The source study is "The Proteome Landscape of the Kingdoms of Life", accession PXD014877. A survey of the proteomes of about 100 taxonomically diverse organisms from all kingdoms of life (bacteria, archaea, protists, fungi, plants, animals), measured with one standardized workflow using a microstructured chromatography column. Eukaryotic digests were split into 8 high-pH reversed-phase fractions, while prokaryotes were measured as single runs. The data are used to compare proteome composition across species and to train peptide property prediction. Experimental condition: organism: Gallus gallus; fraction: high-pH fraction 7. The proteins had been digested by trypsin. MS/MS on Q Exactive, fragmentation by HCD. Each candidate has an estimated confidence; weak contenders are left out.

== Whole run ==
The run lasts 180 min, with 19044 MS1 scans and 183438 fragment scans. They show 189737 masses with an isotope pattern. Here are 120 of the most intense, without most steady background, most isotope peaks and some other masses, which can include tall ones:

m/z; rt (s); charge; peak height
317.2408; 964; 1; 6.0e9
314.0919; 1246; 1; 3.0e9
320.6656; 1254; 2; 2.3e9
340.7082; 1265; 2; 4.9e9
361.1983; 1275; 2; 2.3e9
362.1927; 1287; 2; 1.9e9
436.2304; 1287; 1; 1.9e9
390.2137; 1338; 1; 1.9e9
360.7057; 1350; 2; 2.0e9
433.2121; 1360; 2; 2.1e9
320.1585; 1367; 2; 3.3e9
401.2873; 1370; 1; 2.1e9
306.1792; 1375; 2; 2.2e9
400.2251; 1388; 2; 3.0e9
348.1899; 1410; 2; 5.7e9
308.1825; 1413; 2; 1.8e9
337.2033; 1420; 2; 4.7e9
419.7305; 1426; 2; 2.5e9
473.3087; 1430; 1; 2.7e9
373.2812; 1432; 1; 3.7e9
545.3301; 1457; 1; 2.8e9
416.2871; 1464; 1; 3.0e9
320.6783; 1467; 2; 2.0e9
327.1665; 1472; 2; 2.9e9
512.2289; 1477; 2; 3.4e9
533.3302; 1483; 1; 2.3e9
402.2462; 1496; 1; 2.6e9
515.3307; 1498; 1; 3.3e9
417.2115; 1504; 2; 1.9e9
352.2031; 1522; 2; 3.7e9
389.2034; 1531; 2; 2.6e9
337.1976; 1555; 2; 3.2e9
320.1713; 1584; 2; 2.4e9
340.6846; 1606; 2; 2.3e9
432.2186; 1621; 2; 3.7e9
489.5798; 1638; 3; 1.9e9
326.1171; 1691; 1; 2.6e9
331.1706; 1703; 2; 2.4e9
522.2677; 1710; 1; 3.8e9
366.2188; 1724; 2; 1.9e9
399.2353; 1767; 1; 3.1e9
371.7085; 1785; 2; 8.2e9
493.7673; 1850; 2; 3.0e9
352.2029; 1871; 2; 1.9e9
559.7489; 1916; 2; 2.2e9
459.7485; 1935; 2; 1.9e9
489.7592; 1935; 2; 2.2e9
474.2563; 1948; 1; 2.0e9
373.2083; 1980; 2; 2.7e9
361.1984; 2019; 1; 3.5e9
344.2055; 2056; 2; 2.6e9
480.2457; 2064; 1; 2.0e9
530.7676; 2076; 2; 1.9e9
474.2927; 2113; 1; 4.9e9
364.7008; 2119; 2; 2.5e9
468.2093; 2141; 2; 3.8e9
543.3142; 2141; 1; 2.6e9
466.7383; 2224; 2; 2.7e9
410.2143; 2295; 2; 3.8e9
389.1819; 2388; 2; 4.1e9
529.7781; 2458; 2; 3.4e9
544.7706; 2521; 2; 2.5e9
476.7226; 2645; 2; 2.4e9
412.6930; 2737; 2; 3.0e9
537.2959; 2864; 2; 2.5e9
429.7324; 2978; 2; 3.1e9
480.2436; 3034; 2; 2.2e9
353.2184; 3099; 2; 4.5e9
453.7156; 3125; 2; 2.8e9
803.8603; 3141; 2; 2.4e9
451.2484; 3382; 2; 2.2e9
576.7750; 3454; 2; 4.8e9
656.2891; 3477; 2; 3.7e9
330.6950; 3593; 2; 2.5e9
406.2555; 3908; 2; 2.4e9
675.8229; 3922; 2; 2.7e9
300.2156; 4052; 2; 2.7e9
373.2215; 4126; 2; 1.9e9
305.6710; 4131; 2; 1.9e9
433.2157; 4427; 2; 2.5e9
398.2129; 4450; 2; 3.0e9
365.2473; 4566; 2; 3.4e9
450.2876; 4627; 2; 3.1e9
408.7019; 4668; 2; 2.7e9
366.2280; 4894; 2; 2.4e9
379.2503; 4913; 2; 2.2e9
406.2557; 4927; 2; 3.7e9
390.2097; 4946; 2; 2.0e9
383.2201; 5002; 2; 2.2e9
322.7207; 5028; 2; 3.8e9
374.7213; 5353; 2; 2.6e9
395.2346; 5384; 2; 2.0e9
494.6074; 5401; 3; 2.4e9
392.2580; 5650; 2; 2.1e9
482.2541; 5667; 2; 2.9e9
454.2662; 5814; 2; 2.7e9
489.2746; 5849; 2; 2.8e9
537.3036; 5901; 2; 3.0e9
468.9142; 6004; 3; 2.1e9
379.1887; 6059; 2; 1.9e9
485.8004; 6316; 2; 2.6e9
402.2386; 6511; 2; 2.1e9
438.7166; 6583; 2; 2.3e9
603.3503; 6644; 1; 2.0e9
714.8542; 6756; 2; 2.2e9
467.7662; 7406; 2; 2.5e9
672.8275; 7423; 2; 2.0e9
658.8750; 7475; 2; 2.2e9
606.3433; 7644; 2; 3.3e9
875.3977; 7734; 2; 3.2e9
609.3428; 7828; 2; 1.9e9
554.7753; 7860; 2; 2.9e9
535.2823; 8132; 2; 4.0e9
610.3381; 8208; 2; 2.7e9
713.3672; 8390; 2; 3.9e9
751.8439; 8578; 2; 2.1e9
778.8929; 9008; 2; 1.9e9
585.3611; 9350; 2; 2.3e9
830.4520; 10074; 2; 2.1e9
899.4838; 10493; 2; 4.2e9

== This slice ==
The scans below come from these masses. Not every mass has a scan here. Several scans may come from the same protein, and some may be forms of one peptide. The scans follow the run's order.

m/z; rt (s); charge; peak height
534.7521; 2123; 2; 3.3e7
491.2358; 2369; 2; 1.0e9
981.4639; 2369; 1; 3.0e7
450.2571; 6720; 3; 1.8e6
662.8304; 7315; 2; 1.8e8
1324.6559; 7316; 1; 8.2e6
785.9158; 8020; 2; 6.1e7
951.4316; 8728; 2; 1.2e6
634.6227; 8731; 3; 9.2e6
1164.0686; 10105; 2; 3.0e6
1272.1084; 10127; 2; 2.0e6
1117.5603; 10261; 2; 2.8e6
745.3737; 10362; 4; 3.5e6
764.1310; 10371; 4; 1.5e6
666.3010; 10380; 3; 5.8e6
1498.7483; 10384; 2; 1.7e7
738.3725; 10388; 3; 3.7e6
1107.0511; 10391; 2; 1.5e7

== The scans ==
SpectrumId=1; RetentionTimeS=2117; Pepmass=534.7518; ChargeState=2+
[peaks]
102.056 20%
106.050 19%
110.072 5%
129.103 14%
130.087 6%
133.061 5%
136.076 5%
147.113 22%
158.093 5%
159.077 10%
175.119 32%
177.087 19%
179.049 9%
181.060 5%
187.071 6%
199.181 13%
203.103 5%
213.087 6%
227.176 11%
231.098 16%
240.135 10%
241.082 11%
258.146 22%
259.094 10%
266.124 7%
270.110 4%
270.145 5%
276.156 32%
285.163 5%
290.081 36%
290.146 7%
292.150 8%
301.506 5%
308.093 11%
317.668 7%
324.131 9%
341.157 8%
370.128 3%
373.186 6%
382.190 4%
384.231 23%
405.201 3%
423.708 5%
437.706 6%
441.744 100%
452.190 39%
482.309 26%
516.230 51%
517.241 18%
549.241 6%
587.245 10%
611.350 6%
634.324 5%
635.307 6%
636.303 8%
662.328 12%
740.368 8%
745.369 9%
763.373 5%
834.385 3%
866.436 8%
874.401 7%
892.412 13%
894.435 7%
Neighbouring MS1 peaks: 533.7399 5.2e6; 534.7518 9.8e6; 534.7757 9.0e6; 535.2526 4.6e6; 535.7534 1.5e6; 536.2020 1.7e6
Plausible peptides:
  ADHQPLTEAS - 0.99
Source protein: Small ribosomal subunit protein uS2 (RPSA, P50890) (or a close relative)
What each peak is: 102.056 [imm. E] | 106.050 [y1] | 110.072 [imm. H] | 159.077 [a2] | 177.087 [y2] | 187.071 [b2] | 324.131 [b3] | 373.186 [b7-H2O^2] | 382.190 [b7^2] | 437.706 [b8-H2O^2] | 452.190 [b4] | 549.241 [b5] | 662.328 [b6] | 745.369 [y7] | 763.373 [b7] | 874.401 [b8-H2O] | 892.412 [b8]

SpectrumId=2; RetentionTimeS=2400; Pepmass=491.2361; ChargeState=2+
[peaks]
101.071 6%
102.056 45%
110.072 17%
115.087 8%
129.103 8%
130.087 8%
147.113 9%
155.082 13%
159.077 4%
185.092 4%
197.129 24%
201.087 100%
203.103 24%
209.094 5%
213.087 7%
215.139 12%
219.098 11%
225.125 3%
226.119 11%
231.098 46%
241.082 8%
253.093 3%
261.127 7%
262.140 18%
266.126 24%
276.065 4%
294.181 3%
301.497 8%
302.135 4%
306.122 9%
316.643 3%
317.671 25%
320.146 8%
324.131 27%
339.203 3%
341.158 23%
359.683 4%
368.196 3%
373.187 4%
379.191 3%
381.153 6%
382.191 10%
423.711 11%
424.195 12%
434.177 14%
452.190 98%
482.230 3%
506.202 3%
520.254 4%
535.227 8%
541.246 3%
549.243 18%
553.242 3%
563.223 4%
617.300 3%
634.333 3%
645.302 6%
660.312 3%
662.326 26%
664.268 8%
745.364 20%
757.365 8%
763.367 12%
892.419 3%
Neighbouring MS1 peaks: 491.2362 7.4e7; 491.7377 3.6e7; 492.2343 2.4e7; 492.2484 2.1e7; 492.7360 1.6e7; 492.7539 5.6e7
Relative to scan 1, the neutral mass is about 87.03 Da lighter. Shared peaks include scan 1's b3, b4, b5, b6, b7^2 and b8.
Plausible peptides:
  ADHQPLTEA - 0.99
Source protein: Small ribosomal subunit protein uS2 (RPSA, P50890) (or a close relative)
What each peak is: 101.071 [imm. Q] | 102.056 [imm. E] | 110.072 [imm. H] | 159.077 [a2] | 197.129 [internal-LT-H2O] | 201.087 [y2-H2O] | 203.103 [internal-TE-CO] | 213.087 [internal-TE-H2O] | 215.139 [internal-LT] | 219.098 [y2] | 226.119 [internal-QP] | 231.098 [internal-TE] | 253.093 [internal-DH] | 266.126 [internal-HQ] | 302.135 [y3-H2O] | 306.122 [b3-H2O] | 320.146 [y3] | 324.131 [b3] | 339.203 [internal-QPL] | 373.187 [b7-H2O^2] | 381.153 [internal-DHQ] | 382.191 [b7^2] | 424.195 [a4] | 434.177 [b4-H2O] | 452.190 [b4] | 482.230 [precursor-H2O^2] | 549.243 [b5] | 634.333 [a6] | 645.302 [b6-NH3] | 662.326 [b6] | 745.364 [b7-H2O] | 892.419 [b8]

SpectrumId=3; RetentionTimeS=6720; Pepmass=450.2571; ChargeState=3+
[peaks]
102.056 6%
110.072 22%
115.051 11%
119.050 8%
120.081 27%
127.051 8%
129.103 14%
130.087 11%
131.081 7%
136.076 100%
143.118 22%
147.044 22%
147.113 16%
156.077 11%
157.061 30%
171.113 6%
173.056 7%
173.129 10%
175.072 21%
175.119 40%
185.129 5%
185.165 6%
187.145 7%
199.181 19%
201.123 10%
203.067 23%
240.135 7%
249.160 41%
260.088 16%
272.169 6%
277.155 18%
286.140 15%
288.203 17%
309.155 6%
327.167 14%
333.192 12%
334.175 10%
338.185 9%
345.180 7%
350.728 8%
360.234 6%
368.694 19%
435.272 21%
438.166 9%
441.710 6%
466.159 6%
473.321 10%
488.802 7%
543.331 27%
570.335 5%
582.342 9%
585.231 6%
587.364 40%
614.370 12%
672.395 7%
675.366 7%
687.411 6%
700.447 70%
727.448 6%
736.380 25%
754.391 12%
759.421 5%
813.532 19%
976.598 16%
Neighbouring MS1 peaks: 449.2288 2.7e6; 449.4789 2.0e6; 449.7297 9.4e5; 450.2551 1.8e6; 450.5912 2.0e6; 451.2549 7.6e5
Plausible peptides:
  SDGIYIINLK(cam)R - 0.90
Source protein: Small ribosomal subunit protein uS2 (RPSA, P50890) (or a close relative)
What each peak is: 136.076 [imm. Y] | 175.072 [a2] | 175.119 [y1] | 203.067 [b2] | 260.088 [b3] | 286.140 [internal-DGI] | 334.175 [internal-GIY] | 350.728 [y5^2] | 360.234 [y2] | 473.321 [y3] | 488.802 [y7^2] | 570.335 [y4-NH3] | 587.364 [y4] | 700.447 [y5] | 813.532 [y6] | 976.598 [y7]

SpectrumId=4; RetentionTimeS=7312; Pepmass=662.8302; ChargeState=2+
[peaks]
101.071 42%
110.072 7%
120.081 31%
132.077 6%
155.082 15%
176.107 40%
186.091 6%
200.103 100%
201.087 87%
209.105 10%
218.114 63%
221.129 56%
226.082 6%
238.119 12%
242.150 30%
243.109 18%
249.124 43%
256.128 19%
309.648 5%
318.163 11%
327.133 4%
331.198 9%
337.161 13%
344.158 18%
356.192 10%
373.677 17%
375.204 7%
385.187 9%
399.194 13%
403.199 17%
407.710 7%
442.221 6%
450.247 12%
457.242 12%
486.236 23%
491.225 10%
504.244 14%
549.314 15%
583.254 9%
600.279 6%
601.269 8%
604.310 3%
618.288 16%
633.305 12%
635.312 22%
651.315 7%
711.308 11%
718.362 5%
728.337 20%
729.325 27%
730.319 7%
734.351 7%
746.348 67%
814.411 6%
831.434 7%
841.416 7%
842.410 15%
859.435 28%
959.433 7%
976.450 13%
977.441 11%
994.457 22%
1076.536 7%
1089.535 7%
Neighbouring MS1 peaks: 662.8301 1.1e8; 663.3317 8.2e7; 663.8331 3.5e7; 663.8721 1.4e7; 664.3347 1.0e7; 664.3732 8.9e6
Plausible peptides:
  FTPGTFTNQIQA - 0.99
Source protein: Small ribosomal subunit protein uS2 (RPSA, P50890) (or a close relative)
What each peak is: 101.071 [imm. Q] | 120.081 [imm. F] | 200.103 [y2-H2O] | 201.087 [y2-NH3] | 218.114 [y2] | 221.129 [a2] | 238.119 [internal-TPG-H2O] | 249.124 [b2] | 256.128 [internal-TPG] | 331.198 [y3] | 344.158 [internal-TNQ] | 356.192 [internal-NQI] | 375.204 [a4] | 385.187 [b4-H2O] | 403.199 [b4] | 457.242 [internal-TNQI] | 486.236 [b5-H2O] | 491.225 [internal-FTNQ] | 504.244 [b5] | 618.288 [internal-PGTFTN] | 633.305 [b6-H2O] | 651.315 [b6] | 734.351 [b7-H2O] | 976.450 [b9-H2O] | 977.441 [b9-NH3] | 994.457 [b9] | 1076.536 [y10] | 1089.535 [b10-H2O]

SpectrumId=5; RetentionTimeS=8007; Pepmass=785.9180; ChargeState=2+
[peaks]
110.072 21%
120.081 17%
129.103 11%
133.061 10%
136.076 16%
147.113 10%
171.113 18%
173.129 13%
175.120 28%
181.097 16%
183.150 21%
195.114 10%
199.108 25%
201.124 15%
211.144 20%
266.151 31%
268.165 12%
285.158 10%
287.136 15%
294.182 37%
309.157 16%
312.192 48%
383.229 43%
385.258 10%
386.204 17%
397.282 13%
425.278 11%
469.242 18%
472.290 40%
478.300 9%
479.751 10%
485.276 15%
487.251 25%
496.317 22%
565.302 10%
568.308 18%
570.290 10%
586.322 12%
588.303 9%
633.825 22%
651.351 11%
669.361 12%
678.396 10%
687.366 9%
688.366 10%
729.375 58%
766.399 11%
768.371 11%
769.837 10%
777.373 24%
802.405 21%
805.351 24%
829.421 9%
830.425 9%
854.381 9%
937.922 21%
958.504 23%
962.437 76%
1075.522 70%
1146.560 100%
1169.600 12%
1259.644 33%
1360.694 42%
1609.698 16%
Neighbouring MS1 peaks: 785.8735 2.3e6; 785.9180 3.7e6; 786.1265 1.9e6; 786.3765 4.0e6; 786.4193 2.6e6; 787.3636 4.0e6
Plausible peptides:
  IPTIALC(cam)NTDSPLR - 0.50
  LPTIALC(cam)NTDSPLR - 0.50
Source protein: Small ribosomal subunit protein uS2 (RPSA, P50890) (or a close relative)
What each peak is (best match): 171.113 [internal-PT-CO] | 175.120 [y1] | 181.097 [internal-PT-H2O] | 183.150 [a2] | 199.108 [internal-PT] | 211.144 [b2] | 294.182 [b3-H2O] | 312.192 [b3] | 383.229 [internal-PTIA] | 385.258 [y3] | 397.282 [a4] | 425.278 [b4] | 472.290 [y4] | 478.300 [b5-H2O] | 496.317 [b5] | 570.290 [y5-NH3] | 688.366 [y6] | 729.375 [y13^2] | 802.405 [y7] | 962.437 [y8] | 1075.522 [y9] | 1146.560 [y10] | 1259.644 [y11] | 1360.694 [y12]

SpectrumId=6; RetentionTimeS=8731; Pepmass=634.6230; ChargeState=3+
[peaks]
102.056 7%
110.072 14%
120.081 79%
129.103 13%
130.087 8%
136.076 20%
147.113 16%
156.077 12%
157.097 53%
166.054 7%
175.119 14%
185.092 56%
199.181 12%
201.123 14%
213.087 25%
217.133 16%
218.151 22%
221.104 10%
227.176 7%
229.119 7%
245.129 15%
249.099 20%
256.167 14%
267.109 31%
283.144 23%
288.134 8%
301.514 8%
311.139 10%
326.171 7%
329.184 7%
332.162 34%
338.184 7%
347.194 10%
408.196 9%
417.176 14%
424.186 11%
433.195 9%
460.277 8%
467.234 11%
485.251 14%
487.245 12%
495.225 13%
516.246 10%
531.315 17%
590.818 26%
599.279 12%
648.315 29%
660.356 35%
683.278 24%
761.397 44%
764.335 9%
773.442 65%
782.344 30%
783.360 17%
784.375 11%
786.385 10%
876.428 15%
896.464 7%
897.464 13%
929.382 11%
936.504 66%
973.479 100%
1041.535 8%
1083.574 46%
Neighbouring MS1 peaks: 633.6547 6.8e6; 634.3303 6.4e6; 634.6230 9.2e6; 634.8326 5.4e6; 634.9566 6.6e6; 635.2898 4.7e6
Plausible peptides:
  EHPW(kyn)EVM(ox)PDLYFYR - 0.85
  other - 0.15
Source protein: Small ribosomal subunit protein uS2 (RPSA, P50890) (or a close relative)
What each peak is: 102.056 [a1] | 110.072 [imm. H] | 120.081 [imm. F] | 136.076 [imm. Y] | 175.119 [y1] | 249.099 [b2-H2O] | 267.109 [b2] | 326.171 [internal-PDL] | 338.184 [y2] | 417.176 [internal-PW(kyn)E] | 485.251 [y3] | 487.245 [y7^2] | 516.246 [internal-PW(kyn)EV] | 648.315 [y4] | 683.278 [b5] | 761.397 [y5] | 764.335 [b6-H2O] | 782.344 [b6] | 876.428 [y6] | 929.382 [b7] | 973.479 [y7]

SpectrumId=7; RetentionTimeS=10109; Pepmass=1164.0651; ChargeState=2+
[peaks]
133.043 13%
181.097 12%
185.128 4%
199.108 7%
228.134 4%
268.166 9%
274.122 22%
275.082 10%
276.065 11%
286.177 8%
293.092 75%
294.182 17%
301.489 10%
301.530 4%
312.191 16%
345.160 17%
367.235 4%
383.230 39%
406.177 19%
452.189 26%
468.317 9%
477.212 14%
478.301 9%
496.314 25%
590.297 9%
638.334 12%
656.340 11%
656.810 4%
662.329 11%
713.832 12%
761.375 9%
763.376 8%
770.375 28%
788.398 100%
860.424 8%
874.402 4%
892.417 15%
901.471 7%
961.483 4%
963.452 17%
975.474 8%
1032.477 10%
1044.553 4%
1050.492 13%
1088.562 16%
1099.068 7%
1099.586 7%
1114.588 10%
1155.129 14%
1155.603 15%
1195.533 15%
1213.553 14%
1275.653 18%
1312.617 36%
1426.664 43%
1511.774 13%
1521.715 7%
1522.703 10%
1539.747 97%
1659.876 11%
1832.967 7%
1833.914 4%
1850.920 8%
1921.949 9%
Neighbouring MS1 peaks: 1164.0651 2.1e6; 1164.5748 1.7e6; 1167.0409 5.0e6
Plausible peptides:
  ADHQPLTEASYVNIPTIALC(cam)N - 0.50
  ADHQPLTEASYVNLPTIALC(cam)N - 0.50
Source protein: Small ribosomal subunit protein uS2 (RPSA, P50890) (or a close relative)
What each peak is (best match): 133.043 [imm. C(cam)] | 181.097 [internal-PT-H2O] | 185.128 [internal-IA] | 199.108 [internal-PT] | 228.134 [internal-NI] | 268.166 [internal-TIA-H2O] | 274.122 [internal-LC(cam)] | 275.082 [y2-H2O] | 276.065 [y2-NH3] | 286.177 [internal-TIA] | 293.092 [y2] | 294.182 [internal-PLT-H2O] | 312.191 [internal-PLT] | 345.160 [internal-ALC(cam)] | 383.230 [internal-PTIA] | 406.177 [y3] | 452.189 [b4] | 477.212 [y4] | 496.314 [internal-PTIAL] | 590.297 [y5] | 656.340 [internal-PTIALC(cam)] | 656.810 [b12^2] | 662.329 [b6] | 713.832 [b13^2] | 761.375 [b14-H2O^2] | 763.376 [b7] | 770.375 [b14^2] | 788.398 [y7] | 860.424 [b16-H2O^2] | 874.402 [b8-H2O] | 892.417 [b8] | 901.471 [y8] | 961.483 [b18^2] | 963.452 [b9] | 1032.477 [b10-H2O] | 1050.492 [b10] | 1114.588 [y10] | 1195.533 [b11-H2O] | 1213.553 [b11] | 1312.617 [b12] | 1426.664 [b13] | 1521.715 [b14-H2O] | 1522.703 [b14-NH3] | 1539.747 [b14] | 1833.914 [b17-NH3] | 1850.920 [b17] | 1921.949 [b18]

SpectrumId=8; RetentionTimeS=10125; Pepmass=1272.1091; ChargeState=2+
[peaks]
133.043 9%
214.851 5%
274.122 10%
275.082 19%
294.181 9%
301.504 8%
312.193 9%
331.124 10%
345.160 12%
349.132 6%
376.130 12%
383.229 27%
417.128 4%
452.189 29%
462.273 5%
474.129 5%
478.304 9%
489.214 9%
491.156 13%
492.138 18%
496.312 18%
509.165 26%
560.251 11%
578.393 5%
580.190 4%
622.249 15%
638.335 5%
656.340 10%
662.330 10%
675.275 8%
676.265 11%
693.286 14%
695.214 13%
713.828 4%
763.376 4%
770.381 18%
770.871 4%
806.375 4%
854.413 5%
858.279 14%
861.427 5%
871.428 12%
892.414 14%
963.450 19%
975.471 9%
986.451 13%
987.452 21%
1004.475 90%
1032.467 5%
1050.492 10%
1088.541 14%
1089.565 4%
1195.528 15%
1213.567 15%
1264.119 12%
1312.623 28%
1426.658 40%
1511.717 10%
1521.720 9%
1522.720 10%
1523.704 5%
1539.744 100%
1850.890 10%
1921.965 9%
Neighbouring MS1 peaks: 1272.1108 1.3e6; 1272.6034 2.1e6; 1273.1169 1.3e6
Plausible peptides:
  ADHQPLTEASYVNIPTIALC(cam)NTD - 0.50
  ADHQPLTEASYVNLPTIALC(cam)NTD - 0.50
Source protein: Small ribosomal subunit protein uS2 (RPSA, P50890) (or a close relative)
What each peak is (best match): 133.043 [imm. C(cam)] | 274.122 [internal-LC(cam)] | 275.082 [internal-C(cam)N] | 294.181 [internal-PLT-H2O] | 312.193 [internal-PLT] | 331.124 [y3-H2O] | 345.160 [internal-ALC(cam)] | 349.132 [y3] | 376.130 [internal-C(cam)NT] | 383.229 [internal-PTIA] | 452.189 [b4] | 489.214 [internal-LC(cam)NT] | 491.156 [y4-H2O] | 492.138 [y4-NH3] | 496.312 [internal-PTIAL] | 509.165 [y4] | 622.249 [y5] | 656.340 [internal-PTIALC(cam)] | 662.330 [b6] | 675.275 [y6-H2O] | 676.265 [y6-NH3] | 693.286 [y6] | 713.828 [b13^2] | 763.376 [b7] | 770.381 [b14^2] | 806.375 [y7] | 892.414 [b8] | 963.450 [b9] | 986.451 [y9-H2O] | 987.452 [y9-NH3] | 1004.475 [y9] | 1032.467 [b10-H2O] | 1050.492 [b10] | 1195.528 [b11-H2O] | 1213.567 [b11] | 1312.623 [b12] | 1426.658 [b13] | 1521.720 [b14-H2O] | 1522.720 [b14-NH3] | 1539.744 [b14] | 1921.965 [b18]

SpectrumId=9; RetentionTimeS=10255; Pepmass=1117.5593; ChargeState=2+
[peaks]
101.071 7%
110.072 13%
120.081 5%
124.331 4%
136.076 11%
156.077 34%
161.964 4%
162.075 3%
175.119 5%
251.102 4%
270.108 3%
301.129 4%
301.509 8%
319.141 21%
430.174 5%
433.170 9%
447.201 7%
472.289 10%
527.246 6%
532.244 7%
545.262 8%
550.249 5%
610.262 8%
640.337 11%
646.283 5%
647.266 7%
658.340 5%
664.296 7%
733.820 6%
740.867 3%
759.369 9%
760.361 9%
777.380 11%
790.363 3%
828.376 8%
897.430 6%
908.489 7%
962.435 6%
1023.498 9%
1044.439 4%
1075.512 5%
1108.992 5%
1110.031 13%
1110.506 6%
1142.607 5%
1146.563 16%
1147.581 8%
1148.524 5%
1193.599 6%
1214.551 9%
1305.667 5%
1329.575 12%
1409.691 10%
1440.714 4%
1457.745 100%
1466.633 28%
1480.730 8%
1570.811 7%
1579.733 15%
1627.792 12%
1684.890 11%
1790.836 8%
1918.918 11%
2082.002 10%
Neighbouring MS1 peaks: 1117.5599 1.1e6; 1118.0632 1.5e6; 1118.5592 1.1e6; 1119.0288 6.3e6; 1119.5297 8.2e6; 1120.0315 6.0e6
Plausible peptides:
  EASYVNIPTIALC(cam)NTDSPLR - 0.45
  EASYVNLPTIALC(cam)NTDSPLR - 0.45
Source protein: Small ribosomal subunit protein uS2 (RPSA, P50890) (or a close relative)
What each peak is (best match): 136.076 [imm. Y] | 175.119 [y1] | 270.108 [b3-H2O] | 433.170 [b4-H2O] | 472.289 [y4] | 532.244 [b5-H2O] | 550.249 [b5] | 646.283 [b6-H2O] | 647.266 [b6-NH3] | 664.296 [b6] | 759.369 [b7-H2O] | 760.361 [b7-NH3] | 777.380 [b7] | 962.435 [y8] | 1075.512 [y9] | 1146.563 [y10] | 1440.714 [y13-NH3] | 1457.745 [y13] | 1570.811 [y14] | 1684.890 [y15]

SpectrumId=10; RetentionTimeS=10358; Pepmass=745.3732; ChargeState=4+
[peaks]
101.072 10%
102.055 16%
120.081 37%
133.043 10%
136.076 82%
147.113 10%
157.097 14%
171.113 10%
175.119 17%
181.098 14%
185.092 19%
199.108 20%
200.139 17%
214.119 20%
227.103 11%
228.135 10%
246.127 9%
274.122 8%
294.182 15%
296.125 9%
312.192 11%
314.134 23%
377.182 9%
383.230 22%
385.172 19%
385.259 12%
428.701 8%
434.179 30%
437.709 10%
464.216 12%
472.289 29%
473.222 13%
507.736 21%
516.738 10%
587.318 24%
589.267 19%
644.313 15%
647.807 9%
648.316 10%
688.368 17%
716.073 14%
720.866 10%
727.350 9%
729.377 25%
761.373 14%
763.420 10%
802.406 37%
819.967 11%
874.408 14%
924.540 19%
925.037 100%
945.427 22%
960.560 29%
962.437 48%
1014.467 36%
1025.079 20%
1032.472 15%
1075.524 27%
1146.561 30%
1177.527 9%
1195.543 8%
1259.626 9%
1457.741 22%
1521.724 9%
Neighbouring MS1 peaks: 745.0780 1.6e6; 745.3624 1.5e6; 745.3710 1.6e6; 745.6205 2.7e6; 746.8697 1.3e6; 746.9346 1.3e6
Plausible peptides:
  AD(-h2o)HQPLTEASYVNIPTIALC(cam)NTDSPLR - 0.45
  AD(-h2o)HQPLTEASYVNLPTIALC(cam)NTDSPLR - 0.45
  other - 0.10
Source protein: Small ribosomal subunit protein uS2 (RPSA, P50890) (or a close relative)
What each peak is (best match): 101.072 [imm. Q] | 102.055 [imm. E] | 133.043 [imm. C(cam)] | 136.076 [imm. Y] | 157.097 [internal-SP-CO] | 171.113 [internal-PT-CO] | 175.119 [y1] | 181.098 [internal-PT-H2O] | 185.092 [internal-SP] | 199.108 [internal-PT] | 214.119 [internal-VN] | 228.135 [y4-NH3^2] | 246.127 [internal-LC(cam)-CO] | 274.122 [internal-LC(cam)] | 294.182 [internal-PLT-H2O] | 312.192 [internal-PLT] | 377.182 [internal-YVN] | 383.230 [internal-PTIA] | 385.259 [y3] | 428.701 [b8-H2O^2] | 434.179 [b4] | 437.709 [b8^2] | 464.216 [b9-H2O^2] | 472.289 [y4] | 473.222 [b9^2] | 507.736 [b10-H2O^2] | 516.738 [b10^2] | 587.318 [y5] | 589.267 [b11-H2O^2] | 644.313 [b6] | 647.807 [b12^2] | 688.368 [y6] | 720.866 [y13-NH3^2] | 727.350 [b7-H2O] | 729.377 [y13^2] | 761.373 [b14^2] | 802.406 [y7] | 874.408 [b8] | 945.427 [b9] | 962.437 [y8] | 1014.467 [b10-H2O] | 1032.472 [b10] | 1075.524 [y9] | 1146.561 [y10] | 1177.527 [b11-H2O] | 1195.543 [b11] | 1259.626 [y11] | 1457.741 [y13] | 1521.724 [b14]

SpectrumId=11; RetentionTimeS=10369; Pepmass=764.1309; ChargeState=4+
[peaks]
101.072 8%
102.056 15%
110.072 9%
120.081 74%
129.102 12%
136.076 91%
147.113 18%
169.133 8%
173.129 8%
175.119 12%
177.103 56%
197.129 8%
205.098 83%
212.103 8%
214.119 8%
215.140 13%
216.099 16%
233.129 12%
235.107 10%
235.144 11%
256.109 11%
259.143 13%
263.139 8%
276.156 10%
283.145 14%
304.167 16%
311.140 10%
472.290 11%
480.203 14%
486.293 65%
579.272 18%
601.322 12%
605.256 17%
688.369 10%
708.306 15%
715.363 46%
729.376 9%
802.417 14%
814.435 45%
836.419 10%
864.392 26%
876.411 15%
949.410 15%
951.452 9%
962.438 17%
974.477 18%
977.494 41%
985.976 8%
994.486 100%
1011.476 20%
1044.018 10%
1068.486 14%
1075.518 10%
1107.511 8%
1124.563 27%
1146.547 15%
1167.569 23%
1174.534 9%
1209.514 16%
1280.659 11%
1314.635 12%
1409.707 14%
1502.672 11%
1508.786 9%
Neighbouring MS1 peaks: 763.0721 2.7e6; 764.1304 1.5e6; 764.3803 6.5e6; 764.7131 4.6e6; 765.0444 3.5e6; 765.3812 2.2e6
Plausible peptides:
  ADH(cam)QPLTEASYVNIPTIALC(cam)NTDSPLR - 0.20
  ADHQPLTE(cam)ASYVNIPTIALC(cam)NTDSPLR - 0.05
  other - 0.75
Source protein: Small ribosomal subunit protein uS2 (RPSA, P50890) (or a close relative), if the peptide is right
What each peak is (best match): 101.072 [imm. Q] | 102.056 [imm. E] | 110.072 [imm. H] | 136.076 [imm. Y] | 175.119 [y1] | 472.290 [y4] | 688.369 [y6] | 729.376 [y13^2] | 802.417 [y7] | 962.438 [y8] | 1075.518 [y9] | 1107.511 [b10] | 1146.547 [y10]

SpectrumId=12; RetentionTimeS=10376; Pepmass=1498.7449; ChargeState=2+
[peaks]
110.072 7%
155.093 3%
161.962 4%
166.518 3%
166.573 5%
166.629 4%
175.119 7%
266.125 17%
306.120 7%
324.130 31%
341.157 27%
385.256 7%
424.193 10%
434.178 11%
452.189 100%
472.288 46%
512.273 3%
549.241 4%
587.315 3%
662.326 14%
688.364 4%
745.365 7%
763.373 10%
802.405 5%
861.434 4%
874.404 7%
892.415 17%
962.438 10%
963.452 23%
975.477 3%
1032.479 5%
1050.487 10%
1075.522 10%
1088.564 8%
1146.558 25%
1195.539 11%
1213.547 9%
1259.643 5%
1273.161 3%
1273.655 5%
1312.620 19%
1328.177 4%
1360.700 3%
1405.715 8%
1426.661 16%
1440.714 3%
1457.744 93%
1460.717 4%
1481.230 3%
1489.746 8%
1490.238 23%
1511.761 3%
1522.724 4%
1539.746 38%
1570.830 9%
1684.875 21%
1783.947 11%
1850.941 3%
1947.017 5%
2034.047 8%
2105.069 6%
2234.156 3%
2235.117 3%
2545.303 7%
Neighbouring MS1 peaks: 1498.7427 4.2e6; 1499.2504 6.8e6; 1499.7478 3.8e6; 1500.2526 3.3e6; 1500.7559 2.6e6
Plausible peptides:
  ADHQPLTEASYVNIPTIALC(cam)NTDSPLR - 0.50
  ADHQPLTEASYVNLPTIALC(cam)NTDSPLR - 0.50
Source protein: Small ribosomal subunit protein uS2 (RPSA, P50890) (or a close relative)
What each peak is (best match): 110.072 [imm. H] | 175.119 [y1] | 266.125 [internal-HQ] | 306.120 [b3-H2O] | 324.130 [b3] | 385.256 [y3] | 424.193 [a4] | 434.178 [b4-H2O] | 452.189 [b4] | 472.288 [y4] | 512.273 [internal-PLTEA] | 549.241 [b5] | 587.315 [y5] | 662.326 [b6] | 688.364 [y6] | 745.365 [b7-H2O] | 763.373 [b7] | 802.405 [y7] | 874.404 [b8-H2O] | 892.415 [b8] | 962.438 [y8] | 963.452 [b9] | 1032.479 [b10-H2O] | 1050.487 [b10] | 1075.522 [y9] | 1146.558 [y10] | 1195.539 [b11-H2O] | 1213.547 [b11] | 1259.643 [y11] | 1273.161 [y23^2] | 1273.655 [y23^2 M+1] | 1312.620 [b12] | 1328.177 [y24-H2O^2] | 1360.700 [y12] | 1405.715 [y25^2] | 1426.661 [b13] | 1440.714 [y13-NH3] | 1457.744 [y13] | 1489.746 [precursor-H2O^2] | 1490.238 [precursor-NH3^2] | 1511.761 [a14] | 1522.724 [b14-NH3] | 1539.746 [b14] | 1570.830 [y14] | 1684.875 [y15] | 1783.947 [y16] | 1850.941 [b17] | 1947.017 [y17] | 2034.047 [y18] | 2105.069 [y19] | 2545.303 [y23]

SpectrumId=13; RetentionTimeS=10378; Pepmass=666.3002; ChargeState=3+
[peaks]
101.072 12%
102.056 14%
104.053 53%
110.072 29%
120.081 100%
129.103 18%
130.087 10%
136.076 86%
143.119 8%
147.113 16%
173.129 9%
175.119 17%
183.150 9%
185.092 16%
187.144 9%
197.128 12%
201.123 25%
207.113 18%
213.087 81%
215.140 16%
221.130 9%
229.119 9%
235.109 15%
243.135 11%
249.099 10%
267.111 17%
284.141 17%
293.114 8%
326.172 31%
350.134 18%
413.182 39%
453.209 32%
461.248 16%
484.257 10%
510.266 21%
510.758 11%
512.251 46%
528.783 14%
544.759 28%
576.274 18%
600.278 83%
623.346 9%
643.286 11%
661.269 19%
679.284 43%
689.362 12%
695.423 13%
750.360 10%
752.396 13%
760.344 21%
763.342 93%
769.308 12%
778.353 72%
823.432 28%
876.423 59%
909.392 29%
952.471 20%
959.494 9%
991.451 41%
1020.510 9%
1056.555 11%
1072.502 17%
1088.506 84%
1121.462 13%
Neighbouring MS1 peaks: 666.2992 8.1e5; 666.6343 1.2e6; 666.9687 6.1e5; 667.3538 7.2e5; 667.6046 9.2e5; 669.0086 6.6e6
Plausible peptides:
  EHPWEVMPDLYFYRD - 0.99
Source protein: Small ribosomal subunit protein uS2 (RPSA, P50890) (or a close relative)
What each peak is: 102.056 [a1] | 104.053 [imm. M] | 110.072 [imm. H] | 120.081 [imm. F] | 136.076 [imm. Y] | 185.092 [internal-PD-CO] | 201.123 [internal-EV-CO] | 213.087 [internal-PD] | 229.119 [internal-EV] | 249.099 [b2-H2O] | 267.111 [b2] | 284.141 [internal-PW] | 326.172 [internal-PDL] | 413.182 [internal-PWE] | 453.209 [y3] | 512.251 [internal-PWEV] | 544.759 [y8^2] | 600.278 [y4] | 661.269 [b5-H2O] | 679.284 [b5] | 750.360 [a6] | 760.344 [b6-H2O] | 763.342 [y5] | 778.353 [b6] | 876.423 [y6] | 909.392 [b7] | 991.451 [y7] | 1088.506 [y8]

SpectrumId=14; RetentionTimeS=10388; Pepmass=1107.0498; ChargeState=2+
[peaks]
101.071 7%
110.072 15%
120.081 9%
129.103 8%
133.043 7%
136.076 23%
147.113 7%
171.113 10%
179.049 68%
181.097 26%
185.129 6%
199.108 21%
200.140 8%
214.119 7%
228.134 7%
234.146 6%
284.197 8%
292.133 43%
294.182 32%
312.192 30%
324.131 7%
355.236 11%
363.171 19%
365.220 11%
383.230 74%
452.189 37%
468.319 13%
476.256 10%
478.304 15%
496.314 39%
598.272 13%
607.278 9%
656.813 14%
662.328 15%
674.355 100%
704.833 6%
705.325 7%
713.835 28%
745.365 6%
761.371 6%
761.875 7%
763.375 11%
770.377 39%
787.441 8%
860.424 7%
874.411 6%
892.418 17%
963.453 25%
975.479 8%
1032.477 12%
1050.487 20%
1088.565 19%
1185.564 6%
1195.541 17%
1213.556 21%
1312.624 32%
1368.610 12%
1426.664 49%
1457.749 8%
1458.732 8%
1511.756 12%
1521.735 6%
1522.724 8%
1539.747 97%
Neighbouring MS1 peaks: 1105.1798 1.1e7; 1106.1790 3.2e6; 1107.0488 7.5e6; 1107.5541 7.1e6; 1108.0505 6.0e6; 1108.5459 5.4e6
Plausible peptides:
  ADHQPLTEASYVNIPTIALC(cam) - 0.50
  ADHQPLTEASYVNLPTIALC(cam) - 0.50
Source protein: Small ribosomal subunit protein uS2 (RPSA, P50890) (or a close relative)
What each peak is (best match): 101.071 [imm. Q] | 110.072 [imm. H] | 133.043 [imm. C(cam)] | 136.076 [imm. Y] | 171.113 [internal-PT-CO] | 179.049 [y1] | 181.097 [internal-PT-H2O] | 185.129 [internal-IA] | 199.108 [internal-PT] | 200.140 [internal-NI-CO] | 214.119 [internal-VN] | 228.134 [internal-NI] | 292.133 [y2] | 294.182 [internal-PLT-H2O] | 312.192 [internal-PLT] | 324.131 [b3] | 363.171 [y3] | 383.230 [internal-PTIA] | 452.189 [b4] | 476.256 [y4] | 496.314 [internal-PTIAL] | 598.272 [b11-H2O^2] | 607.278 [b11^2] | 656.813 [b12^2] | 662.328 [b6] | 674.355 [y6] | 704.833 [b13-H2O^2] | 705.325 [b13-NH3^2] | 713.835 [b13^2] | 745.365 [b7-H2O] | 761.371 [b14-H2O^2] | 761.875 [b14-H2O^2 M+1] | 763.375 [b7] | 770.377 [b14^2] | 787.441 [y7] | 860.424 [b16-H2O^2] | 874.411 [b8-H2O] | 892.418 [b8] | 963.453 [b9] | 1032.477 [b10-H2O] | 1050.487 [b10] | 1195.541 [b11-H2O] | 1213.556 [b11] | 1312.624 [b12] | 1426.664 [b13] | 1511.756 [a14] | 1521.735 [b14-H2O] | 1522.724 [b14-NH3] | 1539.747 [b14]

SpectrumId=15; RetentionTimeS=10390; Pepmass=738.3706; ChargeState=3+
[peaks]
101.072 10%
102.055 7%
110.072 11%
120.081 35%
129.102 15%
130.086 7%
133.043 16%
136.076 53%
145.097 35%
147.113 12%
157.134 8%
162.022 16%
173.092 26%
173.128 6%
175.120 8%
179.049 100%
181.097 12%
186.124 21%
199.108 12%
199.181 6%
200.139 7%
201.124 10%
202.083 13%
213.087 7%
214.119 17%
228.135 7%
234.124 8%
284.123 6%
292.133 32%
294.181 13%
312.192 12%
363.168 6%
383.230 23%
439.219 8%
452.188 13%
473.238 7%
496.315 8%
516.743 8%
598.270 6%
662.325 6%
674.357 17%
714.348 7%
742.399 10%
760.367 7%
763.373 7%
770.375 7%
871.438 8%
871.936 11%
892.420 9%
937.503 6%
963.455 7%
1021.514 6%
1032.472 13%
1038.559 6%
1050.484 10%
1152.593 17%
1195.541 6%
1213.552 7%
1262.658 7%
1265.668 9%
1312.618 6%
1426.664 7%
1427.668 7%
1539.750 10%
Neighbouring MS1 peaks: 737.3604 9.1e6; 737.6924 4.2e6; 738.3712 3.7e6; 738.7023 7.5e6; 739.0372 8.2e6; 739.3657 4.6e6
Plausible peptides:
  ADHQPLTEASYVNIPTIALC(cam) - 0.50
  ADHQPLTEASYVNLPTIALC(cam) - 0.50
Source protein: Small ribosomal subunit protein uS2 (RPSA, P50890) (or a close relative)
What each peak is (best match): 101.072 [imm. Q] | 102.055 [imm. E] | 110.072 [imm. H] | 133.043 [imm. C(cam)] | 136.076 [imm. Y] | 179.049 [y1] | 181.097 [internal-PT-H2O] | 186.124 [internal-VN-CO] | 199.108 [internal-PT] | 200.139 [internal-NI-CO] | 214.119 [internal-VN] | 228.135 [internal-NI] | 292.133 [y2] | 294.181 [internal-PLT-H2O] | 312.192 [internal-PLT] | 363.168 [y3] | 383.230 [internal-PTIA] | 452.188 [b4] | 496.315 [internal-PTIAL] | 516.743 [b10-H2O^2] | 598.270 [b11-H2O^2] | 662.325 [b6] | 674.357 [y6] | 763.373 [b7] | 770.375 [b14^2] | 892.420 [b8] | 963.455 [b9] | 1032.472 [b10-H2O] | 1050.484 [b10] | 1195.541 [b11-H2O] | 1213.552 [b11] | 1312.618 [b12] | 1426.664 [b13] | 1427.668 [b13 M+1] | 1539.750 [b14]

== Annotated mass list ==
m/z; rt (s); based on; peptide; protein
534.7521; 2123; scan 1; ADHQPLTEAS; RPSA (or a close relative)
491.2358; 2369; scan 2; ADHQPLTEA; RPSA (or a close relative)
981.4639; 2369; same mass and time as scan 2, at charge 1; ADHQPLTEA; RPSA (or a close relative)
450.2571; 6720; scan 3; SDGIYIINLK(cam)R; RPSA (or a close relative)
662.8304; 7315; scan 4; FTPGTFTNQIQA; RPSA (or a close relative)
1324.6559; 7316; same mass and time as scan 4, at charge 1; FTPGTFTNQIQA; RPSA (or a close relative)
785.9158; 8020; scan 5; IPTIALC(cam)NTDSPLR (I or L uncertain); RPSA (or a close relative)
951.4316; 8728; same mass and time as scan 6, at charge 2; EHPW(kyn)EVM(ox)PDLYFYR; RPSA (or a close relative)
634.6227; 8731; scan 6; EHPW(kyn)EVM(ox)PDLYFYR; RPSA (or a close relative)
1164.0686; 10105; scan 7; ADHQPLTEASYVNIPTIALC(cam)N (I or L uncertain); RPSA (or a close relative)
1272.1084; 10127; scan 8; ADHQPLTEASYVNIPTIALC(cam)NTD (I or L uncertain); RPSA (or a close relative)
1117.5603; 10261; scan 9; EASYVNIPTIALC(cam)NTDSPLR (I or L uncertain); RPSA (or a close relative)
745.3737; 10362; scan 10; AD(-h2o)HQPLTEASYVNIPTIALC(cam)NTDSPLR (I or L uncertain); RPSA (or a close relative)
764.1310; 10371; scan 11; ADH(cam)QPLTEASYVNIPTIALC(cam)NTDSPLR (only a guess); RPSA (or a close relative), if the peptide is right
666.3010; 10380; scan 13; EHPWEVMPDLYFYRD; RPSA (or a close relative)
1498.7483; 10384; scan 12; ADHQPLTEASYVNIPTIALC(cam)NTDSPLR (I or L uncertain); RPSA (or a close relative)
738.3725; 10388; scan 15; ADHQPLTEASYVNIPTIALC(cam) (I or L uncertain); RPSA (or a close relative)
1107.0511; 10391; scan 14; ADHQPLTEASYVNIPTIALC(cam) (I or L uncertain); RPSA (or a close relative)

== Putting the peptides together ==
- Scans 1, 2, 3, 4, 5, 6, 7, 8, 9, 10, 12, 13, 14 and 15: 12 peptides of Small ribosomal subunit protein uS2 (RPSA, P50890). These scans cover residues 43-53, 103-114, 129-155 and 192-206 of its 296 residues. Each could also come from a close relative. Scan 11 may belong here too.